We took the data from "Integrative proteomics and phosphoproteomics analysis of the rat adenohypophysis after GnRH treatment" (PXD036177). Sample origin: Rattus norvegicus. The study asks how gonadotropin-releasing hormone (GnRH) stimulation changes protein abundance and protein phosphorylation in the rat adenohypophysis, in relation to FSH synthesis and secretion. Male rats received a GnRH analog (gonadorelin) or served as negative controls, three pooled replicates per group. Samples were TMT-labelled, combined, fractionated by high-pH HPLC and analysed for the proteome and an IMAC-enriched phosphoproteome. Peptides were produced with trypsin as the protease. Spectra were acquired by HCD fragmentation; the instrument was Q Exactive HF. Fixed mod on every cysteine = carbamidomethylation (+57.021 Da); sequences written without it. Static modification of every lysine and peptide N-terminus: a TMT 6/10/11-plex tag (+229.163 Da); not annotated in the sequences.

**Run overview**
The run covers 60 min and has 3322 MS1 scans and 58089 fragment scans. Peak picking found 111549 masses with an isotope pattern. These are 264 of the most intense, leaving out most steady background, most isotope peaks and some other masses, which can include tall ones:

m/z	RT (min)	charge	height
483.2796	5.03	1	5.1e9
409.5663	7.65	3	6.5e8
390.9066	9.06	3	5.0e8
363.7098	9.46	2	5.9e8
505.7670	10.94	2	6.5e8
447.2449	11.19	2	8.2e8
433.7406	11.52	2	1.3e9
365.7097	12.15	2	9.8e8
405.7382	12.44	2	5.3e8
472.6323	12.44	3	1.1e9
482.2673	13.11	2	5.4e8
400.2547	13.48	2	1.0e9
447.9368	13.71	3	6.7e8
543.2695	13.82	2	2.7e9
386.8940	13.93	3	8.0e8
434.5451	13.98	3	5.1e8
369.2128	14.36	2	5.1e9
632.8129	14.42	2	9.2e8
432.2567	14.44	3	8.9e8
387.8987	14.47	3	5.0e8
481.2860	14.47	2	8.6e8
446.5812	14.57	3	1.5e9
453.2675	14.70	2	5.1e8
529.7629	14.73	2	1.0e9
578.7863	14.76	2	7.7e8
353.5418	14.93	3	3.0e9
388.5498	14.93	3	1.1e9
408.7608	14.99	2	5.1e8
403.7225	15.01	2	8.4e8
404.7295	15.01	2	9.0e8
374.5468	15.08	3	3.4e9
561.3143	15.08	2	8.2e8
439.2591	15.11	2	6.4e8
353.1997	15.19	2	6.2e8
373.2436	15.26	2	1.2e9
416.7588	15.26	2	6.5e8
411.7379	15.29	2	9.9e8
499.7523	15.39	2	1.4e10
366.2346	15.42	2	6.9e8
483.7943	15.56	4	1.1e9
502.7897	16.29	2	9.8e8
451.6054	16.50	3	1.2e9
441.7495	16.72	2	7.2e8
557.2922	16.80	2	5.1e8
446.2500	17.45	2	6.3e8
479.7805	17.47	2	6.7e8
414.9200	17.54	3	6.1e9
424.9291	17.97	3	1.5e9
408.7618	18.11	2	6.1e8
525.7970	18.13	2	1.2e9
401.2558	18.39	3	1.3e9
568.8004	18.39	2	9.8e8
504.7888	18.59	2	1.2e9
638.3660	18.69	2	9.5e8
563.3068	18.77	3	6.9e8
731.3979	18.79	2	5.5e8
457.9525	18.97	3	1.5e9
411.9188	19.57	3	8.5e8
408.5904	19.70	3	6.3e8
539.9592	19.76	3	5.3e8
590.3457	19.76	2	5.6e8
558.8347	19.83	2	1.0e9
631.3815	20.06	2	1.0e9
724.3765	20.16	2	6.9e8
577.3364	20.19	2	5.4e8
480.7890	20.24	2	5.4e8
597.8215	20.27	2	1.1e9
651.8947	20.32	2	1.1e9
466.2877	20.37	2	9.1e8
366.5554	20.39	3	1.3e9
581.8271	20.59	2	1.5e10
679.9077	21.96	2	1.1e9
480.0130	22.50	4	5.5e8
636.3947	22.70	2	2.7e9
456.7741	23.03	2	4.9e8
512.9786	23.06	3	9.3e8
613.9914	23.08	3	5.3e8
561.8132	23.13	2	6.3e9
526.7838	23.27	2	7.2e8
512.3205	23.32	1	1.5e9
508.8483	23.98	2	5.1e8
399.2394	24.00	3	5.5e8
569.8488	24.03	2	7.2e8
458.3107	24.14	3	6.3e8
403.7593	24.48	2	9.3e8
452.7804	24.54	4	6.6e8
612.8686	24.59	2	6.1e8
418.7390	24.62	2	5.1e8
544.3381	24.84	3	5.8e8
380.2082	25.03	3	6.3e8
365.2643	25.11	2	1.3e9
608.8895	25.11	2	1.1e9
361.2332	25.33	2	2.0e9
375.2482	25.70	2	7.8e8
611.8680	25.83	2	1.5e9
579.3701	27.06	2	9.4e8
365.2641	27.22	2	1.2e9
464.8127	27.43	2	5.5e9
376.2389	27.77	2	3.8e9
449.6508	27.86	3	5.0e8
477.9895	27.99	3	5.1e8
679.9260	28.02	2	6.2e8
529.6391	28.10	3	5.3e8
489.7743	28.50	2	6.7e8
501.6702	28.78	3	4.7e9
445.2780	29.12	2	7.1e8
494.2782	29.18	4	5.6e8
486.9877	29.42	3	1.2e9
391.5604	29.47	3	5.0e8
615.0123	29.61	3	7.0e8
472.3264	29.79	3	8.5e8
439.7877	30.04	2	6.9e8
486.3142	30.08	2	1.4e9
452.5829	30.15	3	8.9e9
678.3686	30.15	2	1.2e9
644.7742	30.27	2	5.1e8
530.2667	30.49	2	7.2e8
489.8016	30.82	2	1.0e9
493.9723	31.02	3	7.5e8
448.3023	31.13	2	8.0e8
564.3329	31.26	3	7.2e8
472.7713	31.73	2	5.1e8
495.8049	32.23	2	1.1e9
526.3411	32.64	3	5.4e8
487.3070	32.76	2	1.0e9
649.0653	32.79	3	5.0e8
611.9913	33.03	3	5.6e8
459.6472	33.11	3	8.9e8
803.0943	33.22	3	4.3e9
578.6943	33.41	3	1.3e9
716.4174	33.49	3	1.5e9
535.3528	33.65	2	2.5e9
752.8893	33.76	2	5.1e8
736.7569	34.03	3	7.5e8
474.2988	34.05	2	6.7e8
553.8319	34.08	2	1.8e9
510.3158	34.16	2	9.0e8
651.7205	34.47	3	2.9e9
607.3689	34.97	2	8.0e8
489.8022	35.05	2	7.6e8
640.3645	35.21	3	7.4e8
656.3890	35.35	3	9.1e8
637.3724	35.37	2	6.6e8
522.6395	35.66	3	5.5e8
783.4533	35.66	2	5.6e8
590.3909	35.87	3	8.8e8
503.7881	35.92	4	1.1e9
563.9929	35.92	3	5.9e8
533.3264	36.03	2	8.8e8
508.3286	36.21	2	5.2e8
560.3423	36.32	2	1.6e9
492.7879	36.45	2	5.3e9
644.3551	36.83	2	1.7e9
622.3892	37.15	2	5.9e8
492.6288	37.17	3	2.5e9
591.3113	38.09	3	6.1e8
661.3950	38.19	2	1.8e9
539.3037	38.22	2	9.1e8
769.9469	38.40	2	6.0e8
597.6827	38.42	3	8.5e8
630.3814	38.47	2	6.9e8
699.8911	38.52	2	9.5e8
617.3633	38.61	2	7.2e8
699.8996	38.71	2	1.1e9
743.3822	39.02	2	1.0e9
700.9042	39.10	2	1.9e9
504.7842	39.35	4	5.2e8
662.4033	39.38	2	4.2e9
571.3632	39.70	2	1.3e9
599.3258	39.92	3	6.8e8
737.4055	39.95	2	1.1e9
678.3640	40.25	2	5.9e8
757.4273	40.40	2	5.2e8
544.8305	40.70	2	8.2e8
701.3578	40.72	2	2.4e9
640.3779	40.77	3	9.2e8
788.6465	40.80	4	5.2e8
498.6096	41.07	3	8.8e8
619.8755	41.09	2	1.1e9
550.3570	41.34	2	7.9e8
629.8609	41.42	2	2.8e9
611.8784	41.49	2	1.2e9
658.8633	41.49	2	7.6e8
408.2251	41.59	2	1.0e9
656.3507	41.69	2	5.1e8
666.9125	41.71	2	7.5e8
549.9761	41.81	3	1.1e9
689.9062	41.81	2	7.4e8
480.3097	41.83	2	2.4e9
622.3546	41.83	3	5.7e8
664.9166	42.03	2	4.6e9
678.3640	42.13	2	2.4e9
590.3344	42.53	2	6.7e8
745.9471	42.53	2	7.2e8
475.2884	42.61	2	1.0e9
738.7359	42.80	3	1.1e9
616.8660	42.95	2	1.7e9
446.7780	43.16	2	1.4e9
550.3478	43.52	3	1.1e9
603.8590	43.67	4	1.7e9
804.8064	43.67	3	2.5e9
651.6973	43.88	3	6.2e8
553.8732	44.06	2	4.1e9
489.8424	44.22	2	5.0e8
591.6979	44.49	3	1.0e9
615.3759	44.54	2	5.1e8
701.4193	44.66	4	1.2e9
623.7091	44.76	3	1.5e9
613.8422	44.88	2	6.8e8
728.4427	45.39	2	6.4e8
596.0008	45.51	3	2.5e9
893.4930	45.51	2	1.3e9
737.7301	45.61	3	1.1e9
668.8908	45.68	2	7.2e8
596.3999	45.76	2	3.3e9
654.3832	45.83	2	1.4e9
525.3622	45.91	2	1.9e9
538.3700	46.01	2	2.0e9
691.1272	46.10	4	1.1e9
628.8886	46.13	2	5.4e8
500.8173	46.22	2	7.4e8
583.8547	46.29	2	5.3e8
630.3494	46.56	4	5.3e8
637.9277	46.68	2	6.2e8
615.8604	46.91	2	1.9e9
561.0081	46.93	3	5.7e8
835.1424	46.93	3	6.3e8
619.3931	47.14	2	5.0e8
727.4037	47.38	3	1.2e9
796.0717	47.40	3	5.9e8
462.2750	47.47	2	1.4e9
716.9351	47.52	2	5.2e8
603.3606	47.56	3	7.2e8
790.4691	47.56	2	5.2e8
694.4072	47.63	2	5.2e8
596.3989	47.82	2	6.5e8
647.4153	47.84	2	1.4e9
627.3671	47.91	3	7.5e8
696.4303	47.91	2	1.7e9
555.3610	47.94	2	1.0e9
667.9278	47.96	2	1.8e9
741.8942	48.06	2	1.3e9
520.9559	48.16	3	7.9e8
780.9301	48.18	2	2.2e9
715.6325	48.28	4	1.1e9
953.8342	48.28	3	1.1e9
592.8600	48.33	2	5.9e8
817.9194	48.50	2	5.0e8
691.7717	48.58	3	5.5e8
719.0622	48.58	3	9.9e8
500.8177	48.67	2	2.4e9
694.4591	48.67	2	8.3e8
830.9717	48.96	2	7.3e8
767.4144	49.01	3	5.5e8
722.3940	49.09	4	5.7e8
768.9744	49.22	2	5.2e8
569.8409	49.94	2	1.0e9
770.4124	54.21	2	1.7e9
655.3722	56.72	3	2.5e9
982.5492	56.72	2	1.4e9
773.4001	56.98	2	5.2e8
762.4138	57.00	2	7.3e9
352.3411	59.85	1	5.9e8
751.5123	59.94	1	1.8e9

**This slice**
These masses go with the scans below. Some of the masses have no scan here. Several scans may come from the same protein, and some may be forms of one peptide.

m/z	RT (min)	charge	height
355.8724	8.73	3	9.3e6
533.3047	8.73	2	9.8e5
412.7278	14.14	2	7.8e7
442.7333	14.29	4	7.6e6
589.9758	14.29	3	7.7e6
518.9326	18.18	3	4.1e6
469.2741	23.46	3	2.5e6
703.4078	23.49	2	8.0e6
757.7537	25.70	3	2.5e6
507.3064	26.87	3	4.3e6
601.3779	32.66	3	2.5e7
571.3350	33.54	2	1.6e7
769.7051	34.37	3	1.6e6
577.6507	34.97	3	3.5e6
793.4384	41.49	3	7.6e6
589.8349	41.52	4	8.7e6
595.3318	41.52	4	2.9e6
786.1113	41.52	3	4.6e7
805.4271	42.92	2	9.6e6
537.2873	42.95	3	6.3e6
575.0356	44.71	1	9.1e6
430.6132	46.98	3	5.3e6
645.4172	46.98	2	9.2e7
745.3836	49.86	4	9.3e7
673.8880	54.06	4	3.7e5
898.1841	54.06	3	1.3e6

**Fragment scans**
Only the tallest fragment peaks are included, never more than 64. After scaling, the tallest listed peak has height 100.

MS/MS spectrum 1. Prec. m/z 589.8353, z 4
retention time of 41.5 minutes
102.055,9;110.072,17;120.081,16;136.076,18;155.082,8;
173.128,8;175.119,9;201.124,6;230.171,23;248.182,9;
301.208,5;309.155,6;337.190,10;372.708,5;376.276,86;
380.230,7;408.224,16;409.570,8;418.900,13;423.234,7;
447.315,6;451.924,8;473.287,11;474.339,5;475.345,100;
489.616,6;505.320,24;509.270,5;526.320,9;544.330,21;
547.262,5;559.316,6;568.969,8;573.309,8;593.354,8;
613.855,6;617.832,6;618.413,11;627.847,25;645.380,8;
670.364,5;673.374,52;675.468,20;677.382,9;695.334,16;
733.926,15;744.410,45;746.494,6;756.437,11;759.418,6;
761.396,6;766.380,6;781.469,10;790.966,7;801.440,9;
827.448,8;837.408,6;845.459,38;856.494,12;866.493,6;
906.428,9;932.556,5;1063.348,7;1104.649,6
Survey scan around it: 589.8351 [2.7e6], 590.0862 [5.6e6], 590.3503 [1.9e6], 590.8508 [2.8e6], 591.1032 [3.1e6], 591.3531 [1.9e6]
Assignment: ATAAEATPGPGVTADAASIVK (99%)
From: H/ACA ribonucleoprotein complex subunit DKC1 (Dkc1, P40615)
Identified fragments:
- 376.276: y1 +K
- 475.345: y2 +V
- 675.468: y4 +SI
- 746.494: y5 +A
- 932.556: y7 +DA
- 1104.649: y9 +TA
- 756.437: y14²⁺
- 301.208: b1 +A
- 544.330: b4 +TAA
- 673.374: b5 +E
- 744.410: b6 +A
- 845.459: b7 +T
- 593.354: y10-H2O²⁺
- 526.320: b4-H2O
- 827.448: b7-H2O
- 645.380: a5
- 155.082: internal PG
- 173.128: internal VT-CO
- 201.124: internal VT
- 309.155: internal PGPG
- 408.224: internal PGPGV
- 509.270: internal PGPGVT
- 102.055: E immonium
- 230.171: intact tag

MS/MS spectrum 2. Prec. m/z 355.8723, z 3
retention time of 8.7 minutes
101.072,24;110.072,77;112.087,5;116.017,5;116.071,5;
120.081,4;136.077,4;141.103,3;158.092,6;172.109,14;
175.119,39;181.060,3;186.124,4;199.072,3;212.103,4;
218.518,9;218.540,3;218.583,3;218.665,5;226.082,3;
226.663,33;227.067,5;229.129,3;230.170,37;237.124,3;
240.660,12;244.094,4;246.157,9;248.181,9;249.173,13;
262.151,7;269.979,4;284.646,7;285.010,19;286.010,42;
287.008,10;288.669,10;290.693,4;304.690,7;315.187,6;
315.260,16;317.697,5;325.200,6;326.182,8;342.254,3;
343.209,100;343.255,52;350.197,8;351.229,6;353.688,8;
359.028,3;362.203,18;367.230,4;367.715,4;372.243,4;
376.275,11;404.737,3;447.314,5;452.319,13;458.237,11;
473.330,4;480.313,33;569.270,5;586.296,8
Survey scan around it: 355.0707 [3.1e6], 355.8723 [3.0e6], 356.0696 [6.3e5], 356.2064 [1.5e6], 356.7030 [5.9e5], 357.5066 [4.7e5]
Assignment: LHQDPAR (99%)
From: TBC1 domain family member 9B (Tbc1d9b, F1LRL4)
Identified fragments:
- 175.119: y1 +R
- 246.157: y2 +A
- 343.209: y3 +P
- 172.109: y3²⁺
- 458.237: y4 +D
- 586.296: y5 +Q
- 343.255: b1 +L
- 480.313: b2 +H
- 240.660: b2²⁺
- 304.690: b3²⁺ +Q
- 362.203: b4²⁺ +D
- 158.092: y1-NH3
- 229.129: y2-NH3
- 325.200: y3-H2O
- 326.182: y3-NH3
- 569.270: y5-NH3
- 284.646: y5-H2O²⁺
- 353.688: b4-NH3²⁺
- 315.260: a1
- 452.319: a2
- 350.197: precursor-NH3³⁺
- 244.094: internal QD
- 101.072: Q immonium
- 110.072: H immonium
- 112.087: R-NH3 immonium
- 230.170: intact tag

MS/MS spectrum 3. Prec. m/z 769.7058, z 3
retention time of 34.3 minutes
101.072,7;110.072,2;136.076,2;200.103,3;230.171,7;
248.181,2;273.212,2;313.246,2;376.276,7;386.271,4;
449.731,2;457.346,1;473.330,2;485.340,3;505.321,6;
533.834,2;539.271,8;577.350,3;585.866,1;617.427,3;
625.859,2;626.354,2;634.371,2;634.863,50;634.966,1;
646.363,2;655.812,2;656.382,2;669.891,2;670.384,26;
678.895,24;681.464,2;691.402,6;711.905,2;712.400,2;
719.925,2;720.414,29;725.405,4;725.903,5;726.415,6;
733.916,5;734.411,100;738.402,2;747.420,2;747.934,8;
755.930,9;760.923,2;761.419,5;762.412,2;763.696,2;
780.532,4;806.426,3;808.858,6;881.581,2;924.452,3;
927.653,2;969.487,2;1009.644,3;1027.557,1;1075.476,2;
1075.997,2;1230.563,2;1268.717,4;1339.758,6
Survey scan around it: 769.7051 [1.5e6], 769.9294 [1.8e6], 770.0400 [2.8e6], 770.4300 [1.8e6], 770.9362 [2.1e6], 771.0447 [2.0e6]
Assignment: RVPCGYDTCYDWEK (90%)
From: Complement component C6 (C6, Q811M5)
Identified fragments:
- 376.276: y1 +K
- 505.321: y2 +E
- 691.402: y3 +W
- 806.426: y4 +D
- 969.487: y5 +Y
- 1230.563: y7 +TC
- 386.271: b1 +R
- 485.340: b2 +V
- 539.271: b7²⁺
- 808.858: b11²⁺
- 725.405: b4-NH3
- 457.346: a2
- 763.696: precursor-H2O³⁺
- 136.076: Y immonium
- 230.171: intact tag

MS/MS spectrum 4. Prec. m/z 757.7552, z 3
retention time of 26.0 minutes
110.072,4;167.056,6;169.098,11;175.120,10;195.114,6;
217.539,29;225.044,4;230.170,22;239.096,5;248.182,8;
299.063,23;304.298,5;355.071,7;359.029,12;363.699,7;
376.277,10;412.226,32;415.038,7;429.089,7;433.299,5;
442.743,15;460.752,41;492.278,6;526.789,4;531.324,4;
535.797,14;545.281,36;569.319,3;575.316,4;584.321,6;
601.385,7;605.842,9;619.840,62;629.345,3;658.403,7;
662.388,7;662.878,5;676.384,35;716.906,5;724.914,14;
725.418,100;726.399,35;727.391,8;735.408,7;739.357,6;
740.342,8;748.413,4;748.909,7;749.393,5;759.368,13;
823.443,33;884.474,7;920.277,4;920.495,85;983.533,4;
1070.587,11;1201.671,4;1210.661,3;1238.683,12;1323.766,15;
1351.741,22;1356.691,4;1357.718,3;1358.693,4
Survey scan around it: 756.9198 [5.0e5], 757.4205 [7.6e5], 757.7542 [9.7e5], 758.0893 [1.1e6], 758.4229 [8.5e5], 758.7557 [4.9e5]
Assignment: ARPAGSDVSPALPPPAASQPR (99%)
From: Serine/threonine-protein kinase 32C (Stk32c, D4A3D9)
Identified fragments:
- 175.120: y1 +R
- 629.345: y6
- 726.399: y7 +P
- 363.699: y7²⁺
- 823.443: y8 +P
- 412.226: y8²⁺
- 920.495: y9 +P
- 460.752: y9²⁺
- 1201.671: y12 +PAL
- 884.474: b7
- 442.743: b7²⁺
- 492.278: b8²⁺ +V
- 1070.587: b9 +S
- 535.797: b9²⁺
- 584.321: b10²⁺ +P
- 1238.683: b11 +A
- 619.840: b11²⁺
- 1351.741: b12 +L
- 676.384: b12²⁺
- 724.914: b13²⁺ +P
- 526.789: b9-H2O²⁺
- 575.316: b10-H2O²⁺
- 1323.766: a12
- 169.098: internal PA
- 195.114: internal PP
- 230.170: intact tag

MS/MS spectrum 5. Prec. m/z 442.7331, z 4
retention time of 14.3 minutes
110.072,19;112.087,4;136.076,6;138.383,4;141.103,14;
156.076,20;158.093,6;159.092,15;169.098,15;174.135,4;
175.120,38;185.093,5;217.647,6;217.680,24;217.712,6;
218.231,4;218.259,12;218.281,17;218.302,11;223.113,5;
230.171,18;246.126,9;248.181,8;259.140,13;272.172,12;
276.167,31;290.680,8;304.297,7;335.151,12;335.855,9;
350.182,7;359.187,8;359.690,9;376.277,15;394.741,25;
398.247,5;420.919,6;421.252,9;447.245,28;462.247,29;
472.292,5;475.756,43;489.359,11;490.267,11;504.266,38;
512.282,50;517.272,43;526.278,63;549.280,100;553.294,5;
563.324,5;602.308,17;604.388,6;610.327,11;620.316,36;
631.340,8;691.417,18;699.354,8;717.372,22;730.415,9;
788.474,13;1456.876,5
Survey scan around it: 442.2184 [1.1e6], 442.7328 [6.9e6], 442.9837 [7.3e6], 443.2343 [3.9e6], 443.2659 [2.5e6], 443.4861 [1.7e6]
Assignment: HGRPTDGTPASWTR (99%)
From: H/ACA ribonucleoprotein complex subunit DKC1 (Dkc1, P40615)
Identified fragments:
- 175.120: y1 +R
- 276.167: y2 +T
- 462.247: y3 +W
- 549.280: y4 +S
- 620.316: y5 +A
- 717.372: y6 +P
- 359.187: y6²⁺
- 290.680: b3²⁺ +HGR
- 447.245: b6²⁺ +PTD
- 475.756: b7²⁺ +G
- 526.278: b8²⁺ +T
- 610.327: b10²⁺ +PA
- 158.093: y1-NH3
- 259.140: y2-NH3
- 223.113: y3-NH3²⁺
- 602.308: y5-H2O
- 699.354: y6-H2O
- 350.182: y6-H2O²⁺
- 563.324: b3-NH3
- 517.272: b8-H2O²⁺
- 141.103: internal PA-CO
- 169.098: internal PA
- 110.072: H immonium
- 112.087: R-NH3 immonium
- 159.092: W immonium
- 230.171: intact tag

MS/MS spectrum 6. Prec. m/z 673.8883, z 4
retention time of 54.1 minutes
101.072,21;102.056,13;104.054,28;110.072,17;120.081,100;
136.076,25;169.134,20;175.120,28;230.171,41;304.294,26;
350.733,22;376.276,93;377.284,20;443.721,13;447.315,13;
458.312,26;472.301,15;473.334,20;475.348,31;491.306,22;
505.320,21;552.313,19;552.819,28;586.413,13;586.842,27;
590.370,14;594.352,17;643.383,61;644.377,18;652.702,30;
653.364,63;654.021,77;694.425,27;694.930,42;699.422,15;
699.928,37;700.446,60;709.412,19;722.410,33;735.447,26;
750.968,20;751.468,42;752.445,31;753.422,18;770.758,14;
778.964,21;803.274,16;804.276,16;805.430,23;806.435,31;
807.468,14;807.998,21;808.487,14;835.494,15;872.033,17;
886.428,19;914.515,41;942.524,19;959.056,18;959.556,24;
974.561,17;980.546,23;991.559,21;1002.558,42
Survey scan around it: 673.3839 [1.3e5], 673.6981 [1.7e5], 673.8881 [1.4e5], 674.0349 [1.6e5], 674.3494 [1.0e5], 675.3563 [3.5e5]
Assignment: DKVQENLLASGVDLVTYITR (99%)
From: V-type proton ATPase subunit C 1 (Atp6v1c1, Q5FVI6)
Identified fragments:
- 175.120: y1 +R
- 552.313: y4 +YIT
- 653.364: y5 +T
- 752.445: y6 +V
- 980.546: y8 +DL
- 586.842: b6²⁺
- 643.383: b7²⁺ +L
- 699.928: b8²⁺ +L
- 735.447: b9²⁺ +A
- 778.964: b10²⁺ +S
- 807.468: b11²⁺ +G
- 914.515: b13²⁺ +VD
- 101.072: Q immonium
- 102.056: E immonium
- 136.076: Y immonium
- 230.171: intact tag

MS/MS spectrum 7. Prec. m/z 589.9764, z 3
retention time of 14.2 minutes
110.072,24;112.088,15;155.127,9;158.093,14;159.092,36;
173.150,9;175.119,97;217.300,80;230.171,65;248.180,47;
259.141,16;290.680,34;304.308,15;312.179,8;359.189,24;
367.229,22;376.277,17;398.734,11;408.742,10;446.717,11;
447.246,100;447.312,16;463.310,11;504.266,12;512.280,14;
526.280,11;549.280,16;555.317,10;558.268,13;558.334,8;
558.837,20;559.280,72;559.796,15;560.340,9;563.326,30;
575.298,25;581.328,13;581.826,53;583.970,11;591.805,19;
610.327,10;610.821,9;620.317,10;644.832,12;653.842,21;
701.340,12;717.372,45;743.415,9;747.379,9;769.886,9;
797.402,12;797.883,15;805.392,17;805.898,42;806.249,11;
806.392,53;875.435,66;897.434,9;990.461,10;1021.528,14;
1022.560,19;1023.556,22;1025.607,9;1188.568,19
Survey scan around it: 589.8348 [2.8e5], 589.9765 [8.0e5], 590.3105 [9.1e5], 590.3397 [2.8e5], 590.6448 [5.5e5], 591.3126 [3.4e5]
Same neutral mass as scan 5, in a different charge state and at about the same time. The peaks in common include scan 5's b6²⁺, b8²⁺, b10²⁺, y1, y4, y5, y6 and y6²⁺.
Assignment: HGRPTDGTPASWTR (99%)
From: H/ACA ribonucleoprotein complex subunit DKC1 (Dkc1, P40615)
Identified fragments:
- 175.119: y1 +R
- 549.280: y4 +SWT
- 620.317: y5 +A
- 717.372: y6 +P
- 359.189: y6²⁺
- 875.435: y8 +GT
- 990.461: y9 +D
- 1188.568: y11 +PT
- 701.340: y13²⁺ +GR
- 367.229: b1 +H
- 290.680: b3²⁺ +GR
- 447.246: b6²⁺ +PTD
- 526.280: b8²⁺ +GT
- 610.327: b10²⁺ +PA
- 653.842: b11²⁺ +S
- 797.402: b13²⁺ +WT
- 158.093: y1-NH3
- 259.141: y2-NH3
- 563.326: b3-NH3
- 644.832: b11-H2O²⁺
- 583.970: precursor-H2O³⁺
- 110.072: H immonium
- 112.088: R-NH3 immonium
- 159.092: W immonium
- 230.171: intact tag

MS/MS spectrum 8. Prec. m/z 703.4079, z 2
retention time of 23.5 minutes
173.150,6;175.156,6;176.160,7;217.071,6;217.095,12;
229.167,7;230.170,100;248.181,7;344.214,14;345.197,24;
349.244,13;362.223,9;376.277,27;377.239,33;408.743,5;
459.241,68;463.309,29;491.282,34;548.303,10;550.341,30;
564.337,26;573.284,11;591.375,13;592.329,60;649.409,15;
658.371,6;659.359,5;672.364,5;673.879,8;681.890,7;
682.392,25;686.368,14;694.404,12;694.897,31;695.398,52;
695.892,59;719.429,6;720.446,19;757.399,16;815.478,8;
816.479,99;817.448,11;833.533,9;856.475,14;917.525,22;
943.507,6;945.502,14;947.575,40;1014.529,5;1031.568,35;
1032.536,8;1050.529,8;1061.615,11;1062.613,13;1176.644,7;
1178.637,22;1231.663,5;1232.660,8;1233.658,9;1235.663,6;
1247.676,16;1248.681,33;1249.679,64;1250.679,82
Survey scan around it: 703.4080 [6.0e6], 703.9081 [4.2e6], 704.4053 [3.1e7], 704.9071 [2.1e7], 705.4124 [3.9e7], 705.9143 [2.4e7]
Assignment: NN[Deamidated]NLAVSSK (85%); or N[Deamidated]NNLAVSSK (15%)
The peaks do not settle the modification site.
From: V-type proton ATPase subunit C 1 (Atp6v1c1, Q5FVI6)
Identified fragments, taking the likeliest candidate:
- 376.277: y1 +K
- 463.309: y2 +S
- 550.341: y3 +S
- 649.409: y4 +V
- 720.446: y5 +A
- 833.533: y6 +L
- 947.575: y7 +N
- 344.214: b1 +N
- 459.241: b2 +N[Deamidated]
- 573.284: b3 +N
- 686.368: b4 +L
- 757.399: b5 +A
- 856.475: b6 +V
- 943.507: b7 +S
- 658.371: a4
- 694.404: precursor-H2O²⁺
- 694.897: precursor-NH3²⁺
- 230.170: intact tag
- 695.398: precursor-NH3²⁺ isotope

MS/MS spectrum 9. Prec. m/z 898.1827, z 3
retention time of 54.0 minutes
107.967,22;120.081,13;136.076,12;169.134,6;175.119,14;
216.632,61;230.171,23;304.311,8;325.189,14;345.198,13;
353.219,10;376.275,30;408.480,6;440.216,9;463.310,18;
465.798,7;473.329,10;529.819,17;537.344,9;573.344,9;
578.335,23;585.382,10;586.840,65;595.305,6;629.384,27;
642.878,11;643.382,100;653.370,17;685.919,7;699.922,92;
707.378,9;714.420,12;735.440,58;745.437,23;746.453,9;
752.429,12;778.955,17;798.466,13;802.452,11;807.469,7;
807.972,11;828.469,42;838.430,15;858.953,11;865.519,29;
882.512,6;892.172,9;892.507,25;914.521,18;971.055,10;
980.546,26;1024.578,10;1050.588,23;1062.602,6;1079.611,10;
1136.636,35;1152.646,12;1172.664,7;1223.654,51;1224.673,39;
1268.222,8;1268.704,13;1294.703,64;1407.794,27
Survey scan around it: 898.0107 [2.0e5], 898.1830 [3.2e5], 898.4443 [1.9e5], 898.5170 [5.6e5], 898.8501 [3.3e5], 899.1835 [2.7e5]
The same neutral mass as scan 6, at another charge and at about the same time. The peaks in common include that scan's b9²⁺, b10²⁺, b11²⁺, b13²⁺, y1, y5, y6 and y8.
Assignment: DKVQENLLASGVDLVTYITR (99%)
From: V-type proton ATPase subunit C 1 (Atp6v1c1, Q5FVI6)
Identified fragments:
- 175.119: y1 +R
- 653.370: y5
- 752.429: y6 +V
- 865.519: y7 +L
- 980.546: y8 +D
- 1079.611: y9 +V
- 1136.636: y10 +G
- 1223.654: y11 +S
- 1294.703: y12 +A
- 1407.794: y13 +L
- 345.198: b1 +D
- 529.819: b5²⁺
- 1172.664: b6 +N
- 586.840: b6²⁺
- 643.382: b7²⁺ +L
- 699.922: b8²⁺ +L
- 735.440: b9²⁺ +A
- 778.955: b10²⁺ +S
- 807.469: b11²⁺ +G
- 914.521: b13²⁺ +VD
- 971.055: b14²⁺ +L
- 1152.646: b17²⁺ +VTY
- 1062.602: y9-NH3
- 578.335: b6-NH3²⁺
- 798.466: b11-H2O²⁺
- 892.172: precursor-H2O³⁺
- 892.507: precursor-NH3³⁺
- 136.076: Y immonium
- 230.171: intact tag
- 807.972: b11²⁺ isotope

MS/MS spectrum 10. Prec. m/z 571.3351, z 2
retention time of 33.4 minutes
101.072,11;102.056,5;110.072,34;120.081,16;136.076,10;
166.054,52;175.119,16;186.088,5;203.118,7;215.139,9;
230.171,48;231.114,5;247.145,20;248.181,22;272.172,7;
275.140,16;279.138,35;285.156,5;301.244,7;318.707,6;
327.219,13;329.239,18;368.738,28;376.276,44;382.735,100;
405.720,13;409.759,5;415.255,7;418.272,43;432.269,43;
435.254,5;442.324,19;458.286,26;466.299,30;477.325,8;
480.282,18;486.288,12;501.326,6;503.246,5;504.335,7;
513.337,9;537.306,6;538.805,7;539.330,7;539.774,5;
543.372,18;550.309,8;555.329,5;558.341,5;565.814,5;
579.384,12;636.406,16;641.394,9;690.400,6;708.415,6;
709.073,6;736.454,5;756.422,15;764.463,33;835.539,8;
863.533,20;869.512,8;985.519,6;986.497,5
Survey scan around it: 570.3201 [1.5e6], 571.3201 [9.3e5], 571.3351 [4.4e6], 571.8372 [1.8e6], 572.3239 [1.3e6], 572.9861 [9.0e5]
Assignment: VHIGQVIM[Oxidation] (50%); or VHLGQVIM[Oxidation] (50%)
Leucine and isoleucine cannot be told apart here.
From: Large ribosomal subunit protein uL16 (Rpl10, Q6PDV7)
Identified fragments, taking the likeliest candidate:
- 166.054: y1 +M[Oxidation]
- 279.138: y2 +I
- 329.239: b1 +V
- 466.299: b2 +H
- 579.384: b3 +I
- 636.406: b4 +G
- 318.707: b4²⁺
- 764.463: b5 +Q
- 382.735: b5²⁺
- 863.533: b6 +V
- 432.269: b6²⁺
- 102.056: y1-CH4SO
- 215.139: y2-CH4SO
- 301.244: a1
- 835.539: a6
- 186.088: internal GQ
- 285.156: internal GQV
- 101.072: Q immonium
- 110.072: H immonium
- 230.171: intact tag

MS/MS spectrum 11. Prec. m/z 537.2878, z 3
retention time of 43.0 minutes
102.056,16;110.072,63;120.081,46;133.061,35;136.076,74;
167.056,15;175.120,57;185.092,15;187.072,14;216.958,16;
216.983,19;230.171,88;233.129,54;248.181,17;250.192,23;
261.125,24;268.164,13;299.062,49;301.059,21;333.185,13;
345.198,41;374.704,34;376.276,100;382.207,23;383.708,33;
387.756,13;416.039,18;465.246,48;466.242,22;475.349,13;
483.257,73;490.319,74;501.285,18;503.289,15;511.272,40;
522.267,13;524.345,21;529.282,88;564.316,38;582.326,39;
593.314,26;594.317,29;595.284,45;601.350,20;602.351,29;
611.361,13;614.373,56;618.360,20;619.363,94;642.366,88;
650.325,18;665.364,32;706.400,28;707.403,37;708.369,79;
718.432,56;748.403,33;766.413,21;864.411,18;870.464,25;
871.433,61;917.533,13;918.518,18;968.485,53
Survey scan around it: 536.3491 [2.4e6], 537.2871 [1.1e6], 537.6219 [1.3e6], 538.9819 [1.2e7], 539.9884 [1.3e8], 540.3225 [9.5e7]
Assignment: DPSLPYLEQYR (99%)
From: TBC1 domain family member 9B (Tbc1d9b, F1LRL4)
Identified fragments:
- 175.120: y1 +R
- 466.242: y3 +QY
- 595.284: y4 +E
- 708.369: y5 +L
- 871.433: y6 +Y
- 968.485: y7 +P
- 345.198: b1 +D
- 529.282: b3 +PS
- 642.366: b4 +L
- 511.272: b3-H2O
- 501.285: a3
- 614.373: a4
- 102.056: E immonium
- 136.076: Y immonium
- 230.171: intact tag

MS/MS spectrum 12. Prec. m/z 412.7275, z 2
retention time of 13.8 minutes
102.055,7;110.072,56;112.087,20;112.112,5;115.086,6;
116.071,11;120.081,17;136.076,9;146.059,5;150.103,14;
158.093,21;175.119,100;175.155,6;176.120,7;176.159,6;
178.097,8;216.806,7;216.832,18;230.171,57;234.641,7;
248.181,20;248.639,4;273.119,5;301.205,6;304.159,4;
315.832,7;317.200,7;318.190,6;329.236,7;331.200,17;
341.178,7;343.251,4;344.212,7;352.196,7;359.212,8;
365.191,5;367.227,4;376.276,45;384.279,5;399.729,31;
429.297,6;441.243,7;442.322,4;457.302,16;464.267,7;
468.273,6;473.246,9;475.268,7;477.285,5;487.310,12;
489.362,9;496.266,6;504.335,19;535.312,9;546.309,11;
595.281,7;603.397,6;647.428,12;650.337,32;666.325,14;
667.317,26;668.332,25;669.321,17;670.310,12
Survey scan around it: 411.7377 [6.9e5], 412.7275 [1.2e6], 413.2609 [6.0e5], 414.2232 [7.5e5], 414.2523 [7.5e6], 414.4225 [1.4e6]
Assignment: none found

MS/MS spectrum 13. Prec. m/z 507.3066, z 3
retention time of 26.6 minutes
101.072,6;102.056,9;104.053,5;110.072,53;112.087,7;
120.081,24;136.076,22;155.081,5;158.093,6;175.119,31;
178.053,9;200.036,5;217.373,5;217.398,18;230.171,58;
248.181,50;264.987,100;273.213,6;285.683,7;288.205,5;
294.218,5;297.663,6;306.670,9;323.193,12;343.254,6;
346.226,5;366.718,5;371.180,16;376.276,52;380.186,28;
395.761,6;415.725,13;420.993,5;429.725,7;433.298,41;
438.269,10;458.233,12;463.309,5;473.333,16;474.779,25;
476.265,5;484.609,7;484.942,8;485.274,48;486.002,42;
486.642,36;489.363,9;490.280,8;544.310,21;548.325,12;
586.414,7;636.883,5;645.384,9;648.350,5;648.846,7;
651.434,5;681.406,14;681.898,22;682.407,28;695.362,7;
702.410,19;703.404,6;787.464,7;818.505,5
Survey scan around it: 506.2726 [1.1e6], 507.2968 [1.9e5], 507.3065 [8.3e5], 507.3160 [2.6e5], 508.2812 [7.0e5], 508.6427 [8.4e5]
Assignment: KSSGGGRGSLR (35%)
From: MHC class Ib antigen (RT1-M2, Q6W9J5), if the peptide is right
Identified fragments:
- 175.119: y1 +R
- 288.205: y2 +L
- 645.384: y6
- 323.193: y6²⁺
- 702.410: y7 +G
- 294.218: b1²⁺ +K
- 818.505: b4 +SSG
- 438.269: b5²⁺ +G
- 158.093: y1-NH3
- 285.683: y5-H2O²⁺
- 458.233: y10-H2O²⁺
- 112.087: R-NH3 immonium
- 230.171: intact tag

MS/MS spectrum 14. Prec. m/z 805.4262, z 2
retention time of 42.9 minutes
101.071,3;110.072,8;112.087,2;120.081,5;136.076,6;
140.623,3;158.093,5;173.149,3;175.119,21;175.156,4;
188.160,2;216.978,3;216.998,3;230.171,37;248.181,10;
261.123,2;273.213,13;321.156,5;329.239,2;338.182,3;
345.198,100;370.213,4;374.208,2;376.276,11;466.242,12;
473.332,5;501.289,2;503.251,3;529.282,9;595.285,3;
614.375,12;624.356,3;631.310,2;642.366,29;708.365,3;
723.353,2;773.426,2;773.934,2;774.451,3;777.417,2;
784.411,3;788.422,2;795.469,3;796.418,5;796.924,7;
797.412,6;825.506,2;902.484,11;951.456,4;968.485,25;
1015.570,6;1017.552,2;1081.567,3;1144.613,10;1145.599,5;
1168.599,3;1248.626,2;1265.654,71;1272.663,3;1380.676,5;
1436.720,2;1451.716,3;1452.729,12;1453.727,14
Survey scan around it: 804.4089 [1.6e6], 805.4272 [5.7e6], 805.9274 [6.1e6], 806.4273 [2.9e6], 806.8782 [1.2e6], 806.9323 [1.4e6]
The same neutral mass as scan 11, at another charge and at about the same time. Shared peaks include scan 11's b1, b3, b4, y1, y3, y4, y5 and y7.
Assignment: DPSLPYLEQYR (99%)
From: TBC1 domain family member 9B (Tbc1d9b, F1LRL4)
Identified fragments:
- 175.119: y1 +R
- 338.182: y2 +Y
- 466.242: y3 +Q
- 595.285: y4 +E
- 708.365: y5 +L
- 968.485: y7 +PY
- 1081.567: y8 +L
- 1168.599: y9 +S
- 1265.654: y10 +P
- 345.198: b1 +D
- 529.282: b3 +PS
- 642.366: b4 +L
- 902.484: b6 +PY
- 1015.570: b7 +L
- 1144.613: b8 +E
- 1272.663: b9 +Q
- 158.093: y1-NH3
- 321.156: y2-NH3
- 951.456: y7-NH3
- 1248.626: y10-NH3
- 624.356: b4-H2O
- 501.289: a3
- 614.375: a4
- 796.418: precursor-H2O²⁺
- 261.123: internal PY
- 374.208: internal LPY
- 503.251: internal PYLE
- 631.310: internal PYLEQ
- 101.071: Q immonium
- 112.087: R-NH3 immonium
- 136.076: Y immonium
- 230.171: intact tag
- 796.924: precursor-H2O²⁺ isotope

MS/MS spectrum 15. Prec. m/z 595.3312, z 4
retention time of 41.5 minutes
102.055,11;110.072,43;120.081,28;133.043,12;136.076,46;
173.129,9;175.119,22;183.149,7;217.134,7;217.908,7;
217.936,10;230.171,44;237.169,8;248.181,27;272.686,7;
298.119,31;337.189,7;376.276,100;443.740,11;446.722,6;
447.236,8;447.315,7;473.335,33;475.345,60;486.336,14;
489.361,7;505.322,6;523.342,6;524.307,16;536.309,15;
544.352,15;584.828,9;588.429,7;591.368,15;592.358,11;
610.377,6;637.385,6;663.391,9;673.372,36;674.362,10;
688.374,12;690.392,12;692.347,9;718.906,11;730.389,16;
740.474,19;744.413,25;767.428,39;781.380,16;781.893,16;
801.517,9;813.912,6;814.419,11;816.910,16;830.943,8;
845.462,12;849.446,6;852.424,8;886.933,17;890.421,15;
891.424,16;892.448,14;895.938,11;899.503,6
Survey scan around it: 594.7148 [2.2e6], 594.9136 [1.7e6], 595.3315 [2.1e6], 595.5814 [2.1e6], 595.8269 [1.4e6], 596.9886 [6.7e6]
Assignment: ATAAEATPGPGVTADAASIVK with a sodium ion in place of a proton (+21.982 Da); the site is not settled (40%)
From: H/ACA ribonucleoprotein complex subunit DKC1 (Dkc1, P40615), if the peptide is right
Identified fragments:
- 376.276: y1 +K
- 475.345: y2 +V
- 588.429: y3 +I
- 690.392: y12²⁺
- 718.906: y13²⁺ +G
- 767.428: y14²⁺ +P
- 673.372: b5
- 744.413: b6 +A
- 845.462: b7 +T
- 102.055: E immonium
- 230.171: intact tag

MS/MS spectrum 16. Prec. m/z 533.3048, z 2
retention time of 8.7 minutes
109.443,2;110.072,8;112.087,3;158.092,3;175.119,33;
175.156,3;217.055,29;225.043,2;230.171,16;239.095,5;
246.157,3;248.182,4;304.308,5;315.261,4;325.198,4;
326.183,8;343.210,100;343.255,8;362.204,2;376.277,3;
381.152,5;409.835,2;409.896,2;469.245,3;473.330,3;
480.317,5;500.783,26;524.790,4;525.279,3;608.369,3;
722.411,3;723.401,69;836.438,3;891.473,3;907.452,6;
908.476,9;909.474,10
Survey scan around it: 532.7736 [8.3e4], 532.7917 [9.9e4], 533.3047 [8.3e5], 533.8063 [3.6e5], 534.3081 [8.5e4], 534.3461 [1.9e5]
The same neutral mass as scan 2, in a different charge state and at about the same time. Recurring here: that scan's b1, b2, b4²⁺, y1, y2 and y3.
Assignment: LHQDPAR (95%)
From: TBC1 domain family member 9B (Tbc1d9b, F1LRL4)
Identified fragments:
- 175.119: y1 +R
- 246.157: y2 +A
- 343.210: y3 +P
- 343.255: b1 +L
- 480.317: b2 +H
- 608.369: b3 +Q
- 723.401: b4 +D
- 362.204: b4²⁺
- 158.092: y1-NH3
- 325.198: y3-H2O
- 326.183: y3-NH3
- 315.261: a1
- 524.790: precursor-NH3²⁺
- 381.152: internal HQD
- 110.072: H immonium
- 112.087: R-NH3 immonium
- 230.171: intact tag

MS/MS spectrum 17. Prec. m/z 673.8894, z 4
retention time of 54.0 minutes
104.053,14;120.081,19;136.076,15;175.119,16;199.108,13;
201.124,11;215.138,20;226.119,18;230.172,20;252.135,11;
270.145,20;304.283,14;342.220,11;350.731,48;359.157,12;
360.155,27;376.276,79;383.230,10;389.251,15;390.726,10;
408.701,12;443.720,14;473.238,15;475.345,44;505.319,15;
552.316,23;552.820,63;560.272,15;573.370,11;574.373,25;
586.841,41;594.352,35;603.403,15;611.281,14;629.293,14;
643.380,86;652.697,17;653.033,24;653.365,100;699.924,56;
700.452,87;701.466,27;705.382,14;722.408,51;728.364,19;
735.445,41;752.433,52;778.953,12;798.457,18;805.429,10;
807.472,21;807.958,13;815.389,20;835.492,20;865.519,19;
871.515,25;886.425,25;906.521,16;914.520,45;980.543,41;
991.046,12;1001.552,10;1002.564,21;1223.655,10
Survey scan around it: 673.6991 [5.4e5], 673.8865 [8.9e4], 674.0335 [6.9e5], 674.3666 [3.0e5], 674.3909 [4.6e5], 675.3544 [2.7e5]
Same neutral mass as scan 9, at another charge and at about the same time. Shared peaks include scan 9's b11²⁺, b13²⁺, y1, y5, y6, y7, y8 and y11.
Assignment: DKVQENLLASGVDLVTYITR (99%)
From: V-type proton ATPase subunit C 1 (Atp6v1c1, Q5FVI6)
Identified fragments:
- 175.119: y1 +R
- 389.251: y3 +IT
- 552.316: y4 +Y
- 653.365: y5 +T
- 752.433: y6 +V
- 865.519: y7 +L
- 980.543: y8 +D
- 1223.655: y11 +SGV
- 586.841: b6²⁺
- 643.380: b7²⁺ +L
- 699.924: b8²⁺ +L
- 735.445: b9²⁺ +A
- 778.953: b10²⁺ +S
- 807.472: b11²⁺ +G
- 914.520: b13²⁺ +VD
- 798.457: b11-H2O²⁺
- 359.157: internal SGVD
- 136.076: Y immonium
- 230.172: intact tag

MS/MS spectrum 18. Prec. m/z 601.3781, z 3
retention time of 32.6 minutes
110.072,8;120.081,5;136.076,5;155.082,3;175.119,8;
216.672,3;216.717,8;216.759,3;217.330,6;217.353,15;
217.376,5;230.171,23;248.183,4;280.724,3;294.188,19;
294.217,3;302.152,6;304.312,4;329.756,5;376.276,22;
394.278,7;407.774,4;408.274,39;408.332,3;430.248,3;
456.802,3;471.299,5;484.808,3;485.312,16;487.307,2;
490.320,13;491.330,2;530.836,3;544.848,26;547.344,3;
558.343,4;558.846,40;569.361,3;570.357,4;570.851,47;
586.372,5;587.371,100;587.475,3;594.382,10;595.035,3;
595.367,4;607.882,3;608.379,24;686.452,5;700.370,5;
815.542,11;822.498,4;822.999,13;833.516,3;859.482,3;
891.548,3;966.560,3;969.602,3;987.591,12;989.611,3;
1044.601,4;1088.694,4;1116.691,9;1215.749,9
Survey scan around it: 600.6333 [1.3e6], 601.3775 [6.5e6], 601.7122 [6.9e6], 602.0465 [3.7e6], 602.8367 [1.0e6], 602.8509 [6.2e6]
Assignment: KVEPGFVPNK (99%)
From: Serine/threonine-protein kinase 32C (Stk32c, D4A3D9)
Identified fragments:
- 376.276: y1 +K
- 490.320: y2 +N
- 587.371: y3 +P
- 294.188: y3²⁺
- 686.452: y4 +V
- 833.516: y5 +F
- 987.591: y7 +PG
- 294.217: b1²⁺ +K
- 815.542: b3 +VE
- 408.274: b3²⁺
- 456.802: b4²⁺ +P
- 969.602: b5 +G
- 485.312: b5²⁺
- 1116.691: b6 +F
- 558.846: b6²⁺
- 1215.749: b7 +V
- 608.379: b7²⁺
- 569.361: y3-H2O
- 1088.694: a6
- 595.367: precursor-H2O³⁺
- 155.082: internal PG
- 302.152: internal PGF
- 120.081: F immonium
- 230.171: intact tag

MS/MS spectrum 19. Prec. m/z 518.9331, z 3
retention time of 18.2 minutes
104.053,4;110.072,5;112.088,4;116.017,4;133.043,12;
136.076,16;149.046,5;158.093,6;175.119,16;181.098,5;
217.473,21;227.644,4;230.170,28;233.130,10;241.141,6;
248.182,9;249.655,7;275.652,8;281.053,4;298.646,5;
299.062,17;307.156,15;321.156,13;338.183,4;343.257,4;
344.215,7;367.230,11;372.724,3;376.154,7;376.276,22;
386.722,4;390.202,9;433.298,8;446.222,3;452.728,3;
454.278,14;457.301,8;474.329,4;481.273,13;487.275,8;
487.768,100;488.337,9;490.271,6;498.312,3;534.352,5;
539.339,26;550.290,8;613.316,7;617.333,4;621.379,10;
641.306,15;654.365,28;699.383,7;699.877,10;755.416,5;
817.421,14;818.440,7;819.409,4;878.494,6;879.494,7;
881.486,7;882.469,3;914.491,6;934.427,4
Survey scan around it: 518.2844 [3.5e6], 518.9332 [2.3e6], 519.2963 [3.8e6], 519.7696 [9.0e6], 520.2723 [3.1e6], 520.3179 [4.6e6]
Assignment: HNCPYDYK (99%)
From: AN1-type zinc finger protein 5 (Zfand5, B5DF11)
Identified fragments:
- 376.276: y1 +K
- 539.339: y2 +Y
- 654.365: y3 +D
- 817.421: y4 +Y
- 914.491: y5 +P
- 367.230: b1 +H
- 481.273: b2 +N
- 241.141: b2²⁺
- 641.306: b3 +C
- 321.156: b3²⁺
- 613.316: a3
- 110.072: H immonium
- 133.043: C(cam) immonium
- 136.076: Y immonium
- 230.170: intact tag

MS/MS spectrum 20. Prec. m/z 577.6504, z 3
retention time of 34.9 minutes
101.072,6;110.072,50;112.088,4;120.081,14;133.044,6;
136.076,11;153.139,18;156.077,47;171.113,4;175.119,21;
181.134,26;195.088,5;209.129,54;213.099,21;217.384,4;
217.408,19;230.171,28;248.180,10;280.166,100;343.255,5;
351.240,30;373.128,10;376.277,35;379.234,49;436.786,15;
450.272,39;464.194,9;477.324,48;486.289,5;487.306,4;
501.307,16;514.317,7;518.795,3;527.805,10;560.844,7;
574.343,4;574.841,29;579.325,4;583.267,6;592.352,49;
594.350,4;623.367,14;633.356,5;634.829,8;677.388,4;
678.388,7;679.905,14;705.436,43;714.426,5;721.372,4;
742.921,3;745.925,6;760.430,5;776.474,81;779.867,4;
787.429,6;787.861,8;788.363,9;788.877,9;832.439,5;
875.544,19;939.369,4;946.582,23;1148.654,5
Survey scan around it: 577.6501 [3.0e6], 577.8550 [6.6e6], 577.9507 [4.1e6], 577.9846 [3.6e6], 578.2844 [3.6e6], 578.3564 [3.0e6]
Assignment: AKVDEFPLCGH (99%)
From: Large ribosomal subunit protein uL16 (Rpl10, Q6PDV7)
Identified fragments:
- 156.077: y1 +H
- 213.099: y2 +G
- 373.128: y3 +C
- 583.267: y5 +PL
- 436.786: b4²⁺
- 501.307: b5²⁺ +E
- 574.841: b6²⁺ +F
- 623.367: b7²⁺ +P
- 679.905: b8²⁺ +L
- 195.088: y2-H2O
- 110.072: H immonium
- 120.081: F immonium
- 133.044: C(cam) immonium
- 230.171: intact tag

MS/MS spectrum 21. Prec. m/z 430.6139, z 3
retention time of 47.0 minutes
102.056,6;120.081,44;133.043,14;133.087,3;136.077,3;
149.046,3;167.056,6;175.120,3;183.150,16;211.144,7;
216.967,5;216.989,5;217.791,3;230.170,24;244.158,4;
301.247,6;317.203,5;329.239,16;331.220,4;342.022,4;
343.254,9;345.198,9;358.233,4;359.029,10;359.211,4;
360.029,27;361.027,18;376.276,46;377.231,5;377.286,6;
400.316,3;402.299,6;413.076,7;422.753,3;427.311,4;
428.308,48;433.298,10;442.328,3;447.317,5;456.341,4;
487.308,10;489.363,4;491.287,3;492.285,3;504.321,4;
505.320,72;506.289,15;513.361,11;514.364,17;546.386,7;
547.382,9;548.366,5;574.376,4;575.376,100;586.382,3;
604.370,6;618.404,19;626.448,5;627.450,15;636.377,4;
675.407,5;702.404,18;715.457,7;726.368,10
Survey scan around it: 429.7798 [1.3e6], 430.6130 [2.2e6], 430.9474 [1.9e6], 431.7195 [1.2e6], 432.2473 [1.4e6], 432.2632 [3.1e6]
Assignment: VVFPLEK (99%)
From: H/ACA ribonucleoprotein complex subunit DKC1 (Dkc1, P40615)
Identified fragments:
- 376.276: y1 +K
- 505.320: y2 +E
- 618.404: y3 +L
- 715.457: y4 +P
- 358.233: y4²⁺
- 329.239: b1 +V
- 428.308: b2 +V
- 575.376: b3 +F
- 487.308: y2-H2O
- 244.158: y2-H2O²⁺
- 301.247: a1
- 400.316: a2
- 547.382: a3
- 183.150: internal PL-CO
- 211.144: internal PL
- 102.056: E immonium
- 120.081: F immonium
- 230.170: intact tag

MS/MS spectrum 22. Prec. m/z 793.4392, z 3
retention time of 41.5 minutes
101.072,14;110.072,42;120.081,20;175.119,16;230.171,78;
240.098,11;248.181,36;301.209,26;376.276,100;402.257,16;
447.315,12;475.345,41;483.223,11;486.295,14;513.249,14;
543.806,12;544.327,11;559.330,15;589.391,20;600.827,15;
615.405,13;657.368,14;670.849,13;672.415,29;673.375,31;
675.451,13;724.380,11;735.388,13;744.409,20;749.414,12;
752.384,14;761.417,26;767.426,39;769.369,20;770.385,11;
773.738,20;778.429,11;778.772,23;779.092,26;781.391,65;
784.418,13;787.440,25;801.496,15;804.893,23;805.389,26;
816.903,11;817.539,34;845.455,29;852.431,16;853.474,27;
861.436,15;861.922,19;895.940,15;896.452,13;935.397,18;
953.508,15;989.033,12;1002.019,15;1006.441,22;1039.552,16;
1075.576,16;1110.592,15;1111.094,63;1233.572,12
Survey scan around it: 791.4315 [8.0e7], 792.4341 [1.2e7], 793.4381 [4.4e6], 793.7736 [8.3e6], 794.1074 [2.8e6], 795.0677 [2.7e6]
Against scan 1, the neutral mass is about 21.98 Da heavier. Shared peaks include scan 1's b1, b4, b5, b6, b7, y1 and y2. Moved by the same mass, divided by the ion's charge: that scan's y14²⁺ to 767.426.
Assignment: ATAAEATPGPGVTADAASIVK + a sodium ion in place of a proton (+21.982 Da) (site open) (90%)
From: H/ACA ribonucleoprotein complex subunit DKC1 (Dkc1, P40615)
Identified fragments:
- 376.276: y1 +K
- 475.345: y2 +V
- 675.451: y4 +SI
- 817.539: y6 +AA
- 767.426: y14²⁺
- 853.474: y16²⁺ +AT
- 953.508: y18²⁺ +AE
- 989.033: y19²⁺ +A
- 1039.552: y20²⁺ +T
- 301.209: b1 +A
- 402.257: b2 +T
- 544.327: b4 +AA
- 673.375: b5 +E
- 744.409: b6 +A
- 845.455: b7 +T
- 787.440: precursor-H2O³⁺
- 230.171: intact tag

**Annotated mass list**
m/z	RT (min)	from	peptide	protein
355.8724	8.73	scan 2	LHQDPAR	Tbc1d9b
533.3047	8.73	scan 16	LHQDPAR	Tbc1d9b
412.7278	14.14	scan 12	unassigned	-
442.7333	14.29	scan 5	HGRPTDGTPASWTR	Dkc1
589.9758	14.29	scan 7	HGRPTDGTPASWTR	Dkc1
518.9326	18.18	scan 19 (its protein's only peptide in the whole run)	HNCPYDYK	Zfand5 (rests on one peptide)
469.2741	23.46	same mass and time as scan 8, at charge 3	NN[Deamidated]NLAVSSK (site uncertain)	Atp6v1c1
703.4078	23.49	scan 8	NN[Deamidated]NLAVSSK (site uncertain)	Atp6v1c1
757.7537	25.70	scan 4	ARPAGSDVSPALPPPAASQPR	Stk32c
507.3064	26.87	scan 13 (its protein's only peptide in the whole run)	KSSGGGRGSLR (only a guess)	RT1-M2, if the peptide is right (rests on one peptide)
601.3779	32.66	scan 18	KVEPGFVPNK	Stk32c
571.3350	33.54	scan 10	VHIGQVIM[Oxidation] (I or L uncertain)	Rpl10
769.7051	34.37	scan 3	RVPCGYDTCYDWEK	C6
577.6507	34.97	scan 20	AKVDEFPLCGH	Rpl10
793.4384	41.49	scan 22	ATAAEATPGPGVTADAASIVK with a sodium ion in place of a proton (+21.982 Da); the site is not settled	Dkc1
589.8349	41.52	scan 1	ATAAEATPGPGVTADAASIVK	Dkc1
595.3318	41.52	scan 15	ATAAEATPGPGVTADAASIVK with a sodium ion in place of a proton (+21.982 Da) (unlocalised) (only a guess)	Dkc1, if the peptide is right
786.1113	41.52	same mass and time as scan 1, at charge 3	ATAAEATPGPGVTADAASIVK	Dkc1
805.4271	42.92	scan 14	DPSLPYLEQYR	Tbc1d9b
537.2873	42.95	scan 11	DPSLPYLEQYR	Tbc1d9b
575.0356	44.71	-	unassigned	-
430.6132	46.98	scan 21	VVFPLEK	Dkc1
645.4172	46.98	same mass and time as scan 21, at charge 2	VVFPLEK	Dkc1
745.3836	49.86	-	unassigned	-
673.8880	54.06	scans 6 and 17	DKVQENLLASGVDLVTYITR	Atp6v1c1
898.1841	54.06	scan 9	DKVQENLLASGVDLVTYITR	Atp6v1c1

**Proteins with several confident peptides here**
- Scans 1, 5, 7, 21 and 22: 3 peptides of H/ACA ribonucleoprotein complex subunit DKC1 (Dkc1, P40615). These scans cover residues 286-292, 402-415 and 427-447 of its 509 residues. Scan 15 may belong here too.
- Scans 2, 11, 14 and 16: 2 peptides of TBC1 domain family member 9B (Tbc1d9b, F1LRL4). These scans cover residues 849-859 and 1102-1108 of its 1263 residues.
- Scans 4 and 18: 2 peptides of Serine/threonine-protein kinase 32C (Stk32c, D4A3D9). These scans cover residues 24-44 and 377-386 of its 499 residues.
- Scans 6, 8, 9 and 17: 2 peptides of V-type proton ATPase subunit C 1 (Atp6v1c1, Q5FVI6). These scans cover residues 29-37 and 85-104 of its 382 residues.
- Scans 10 and 20: 2 peptides of Large ribosomal subunit protein uL16 (Rpl10, Q6PDV7). These scans cover residues 41-51 and 129-136 of its 214 residues.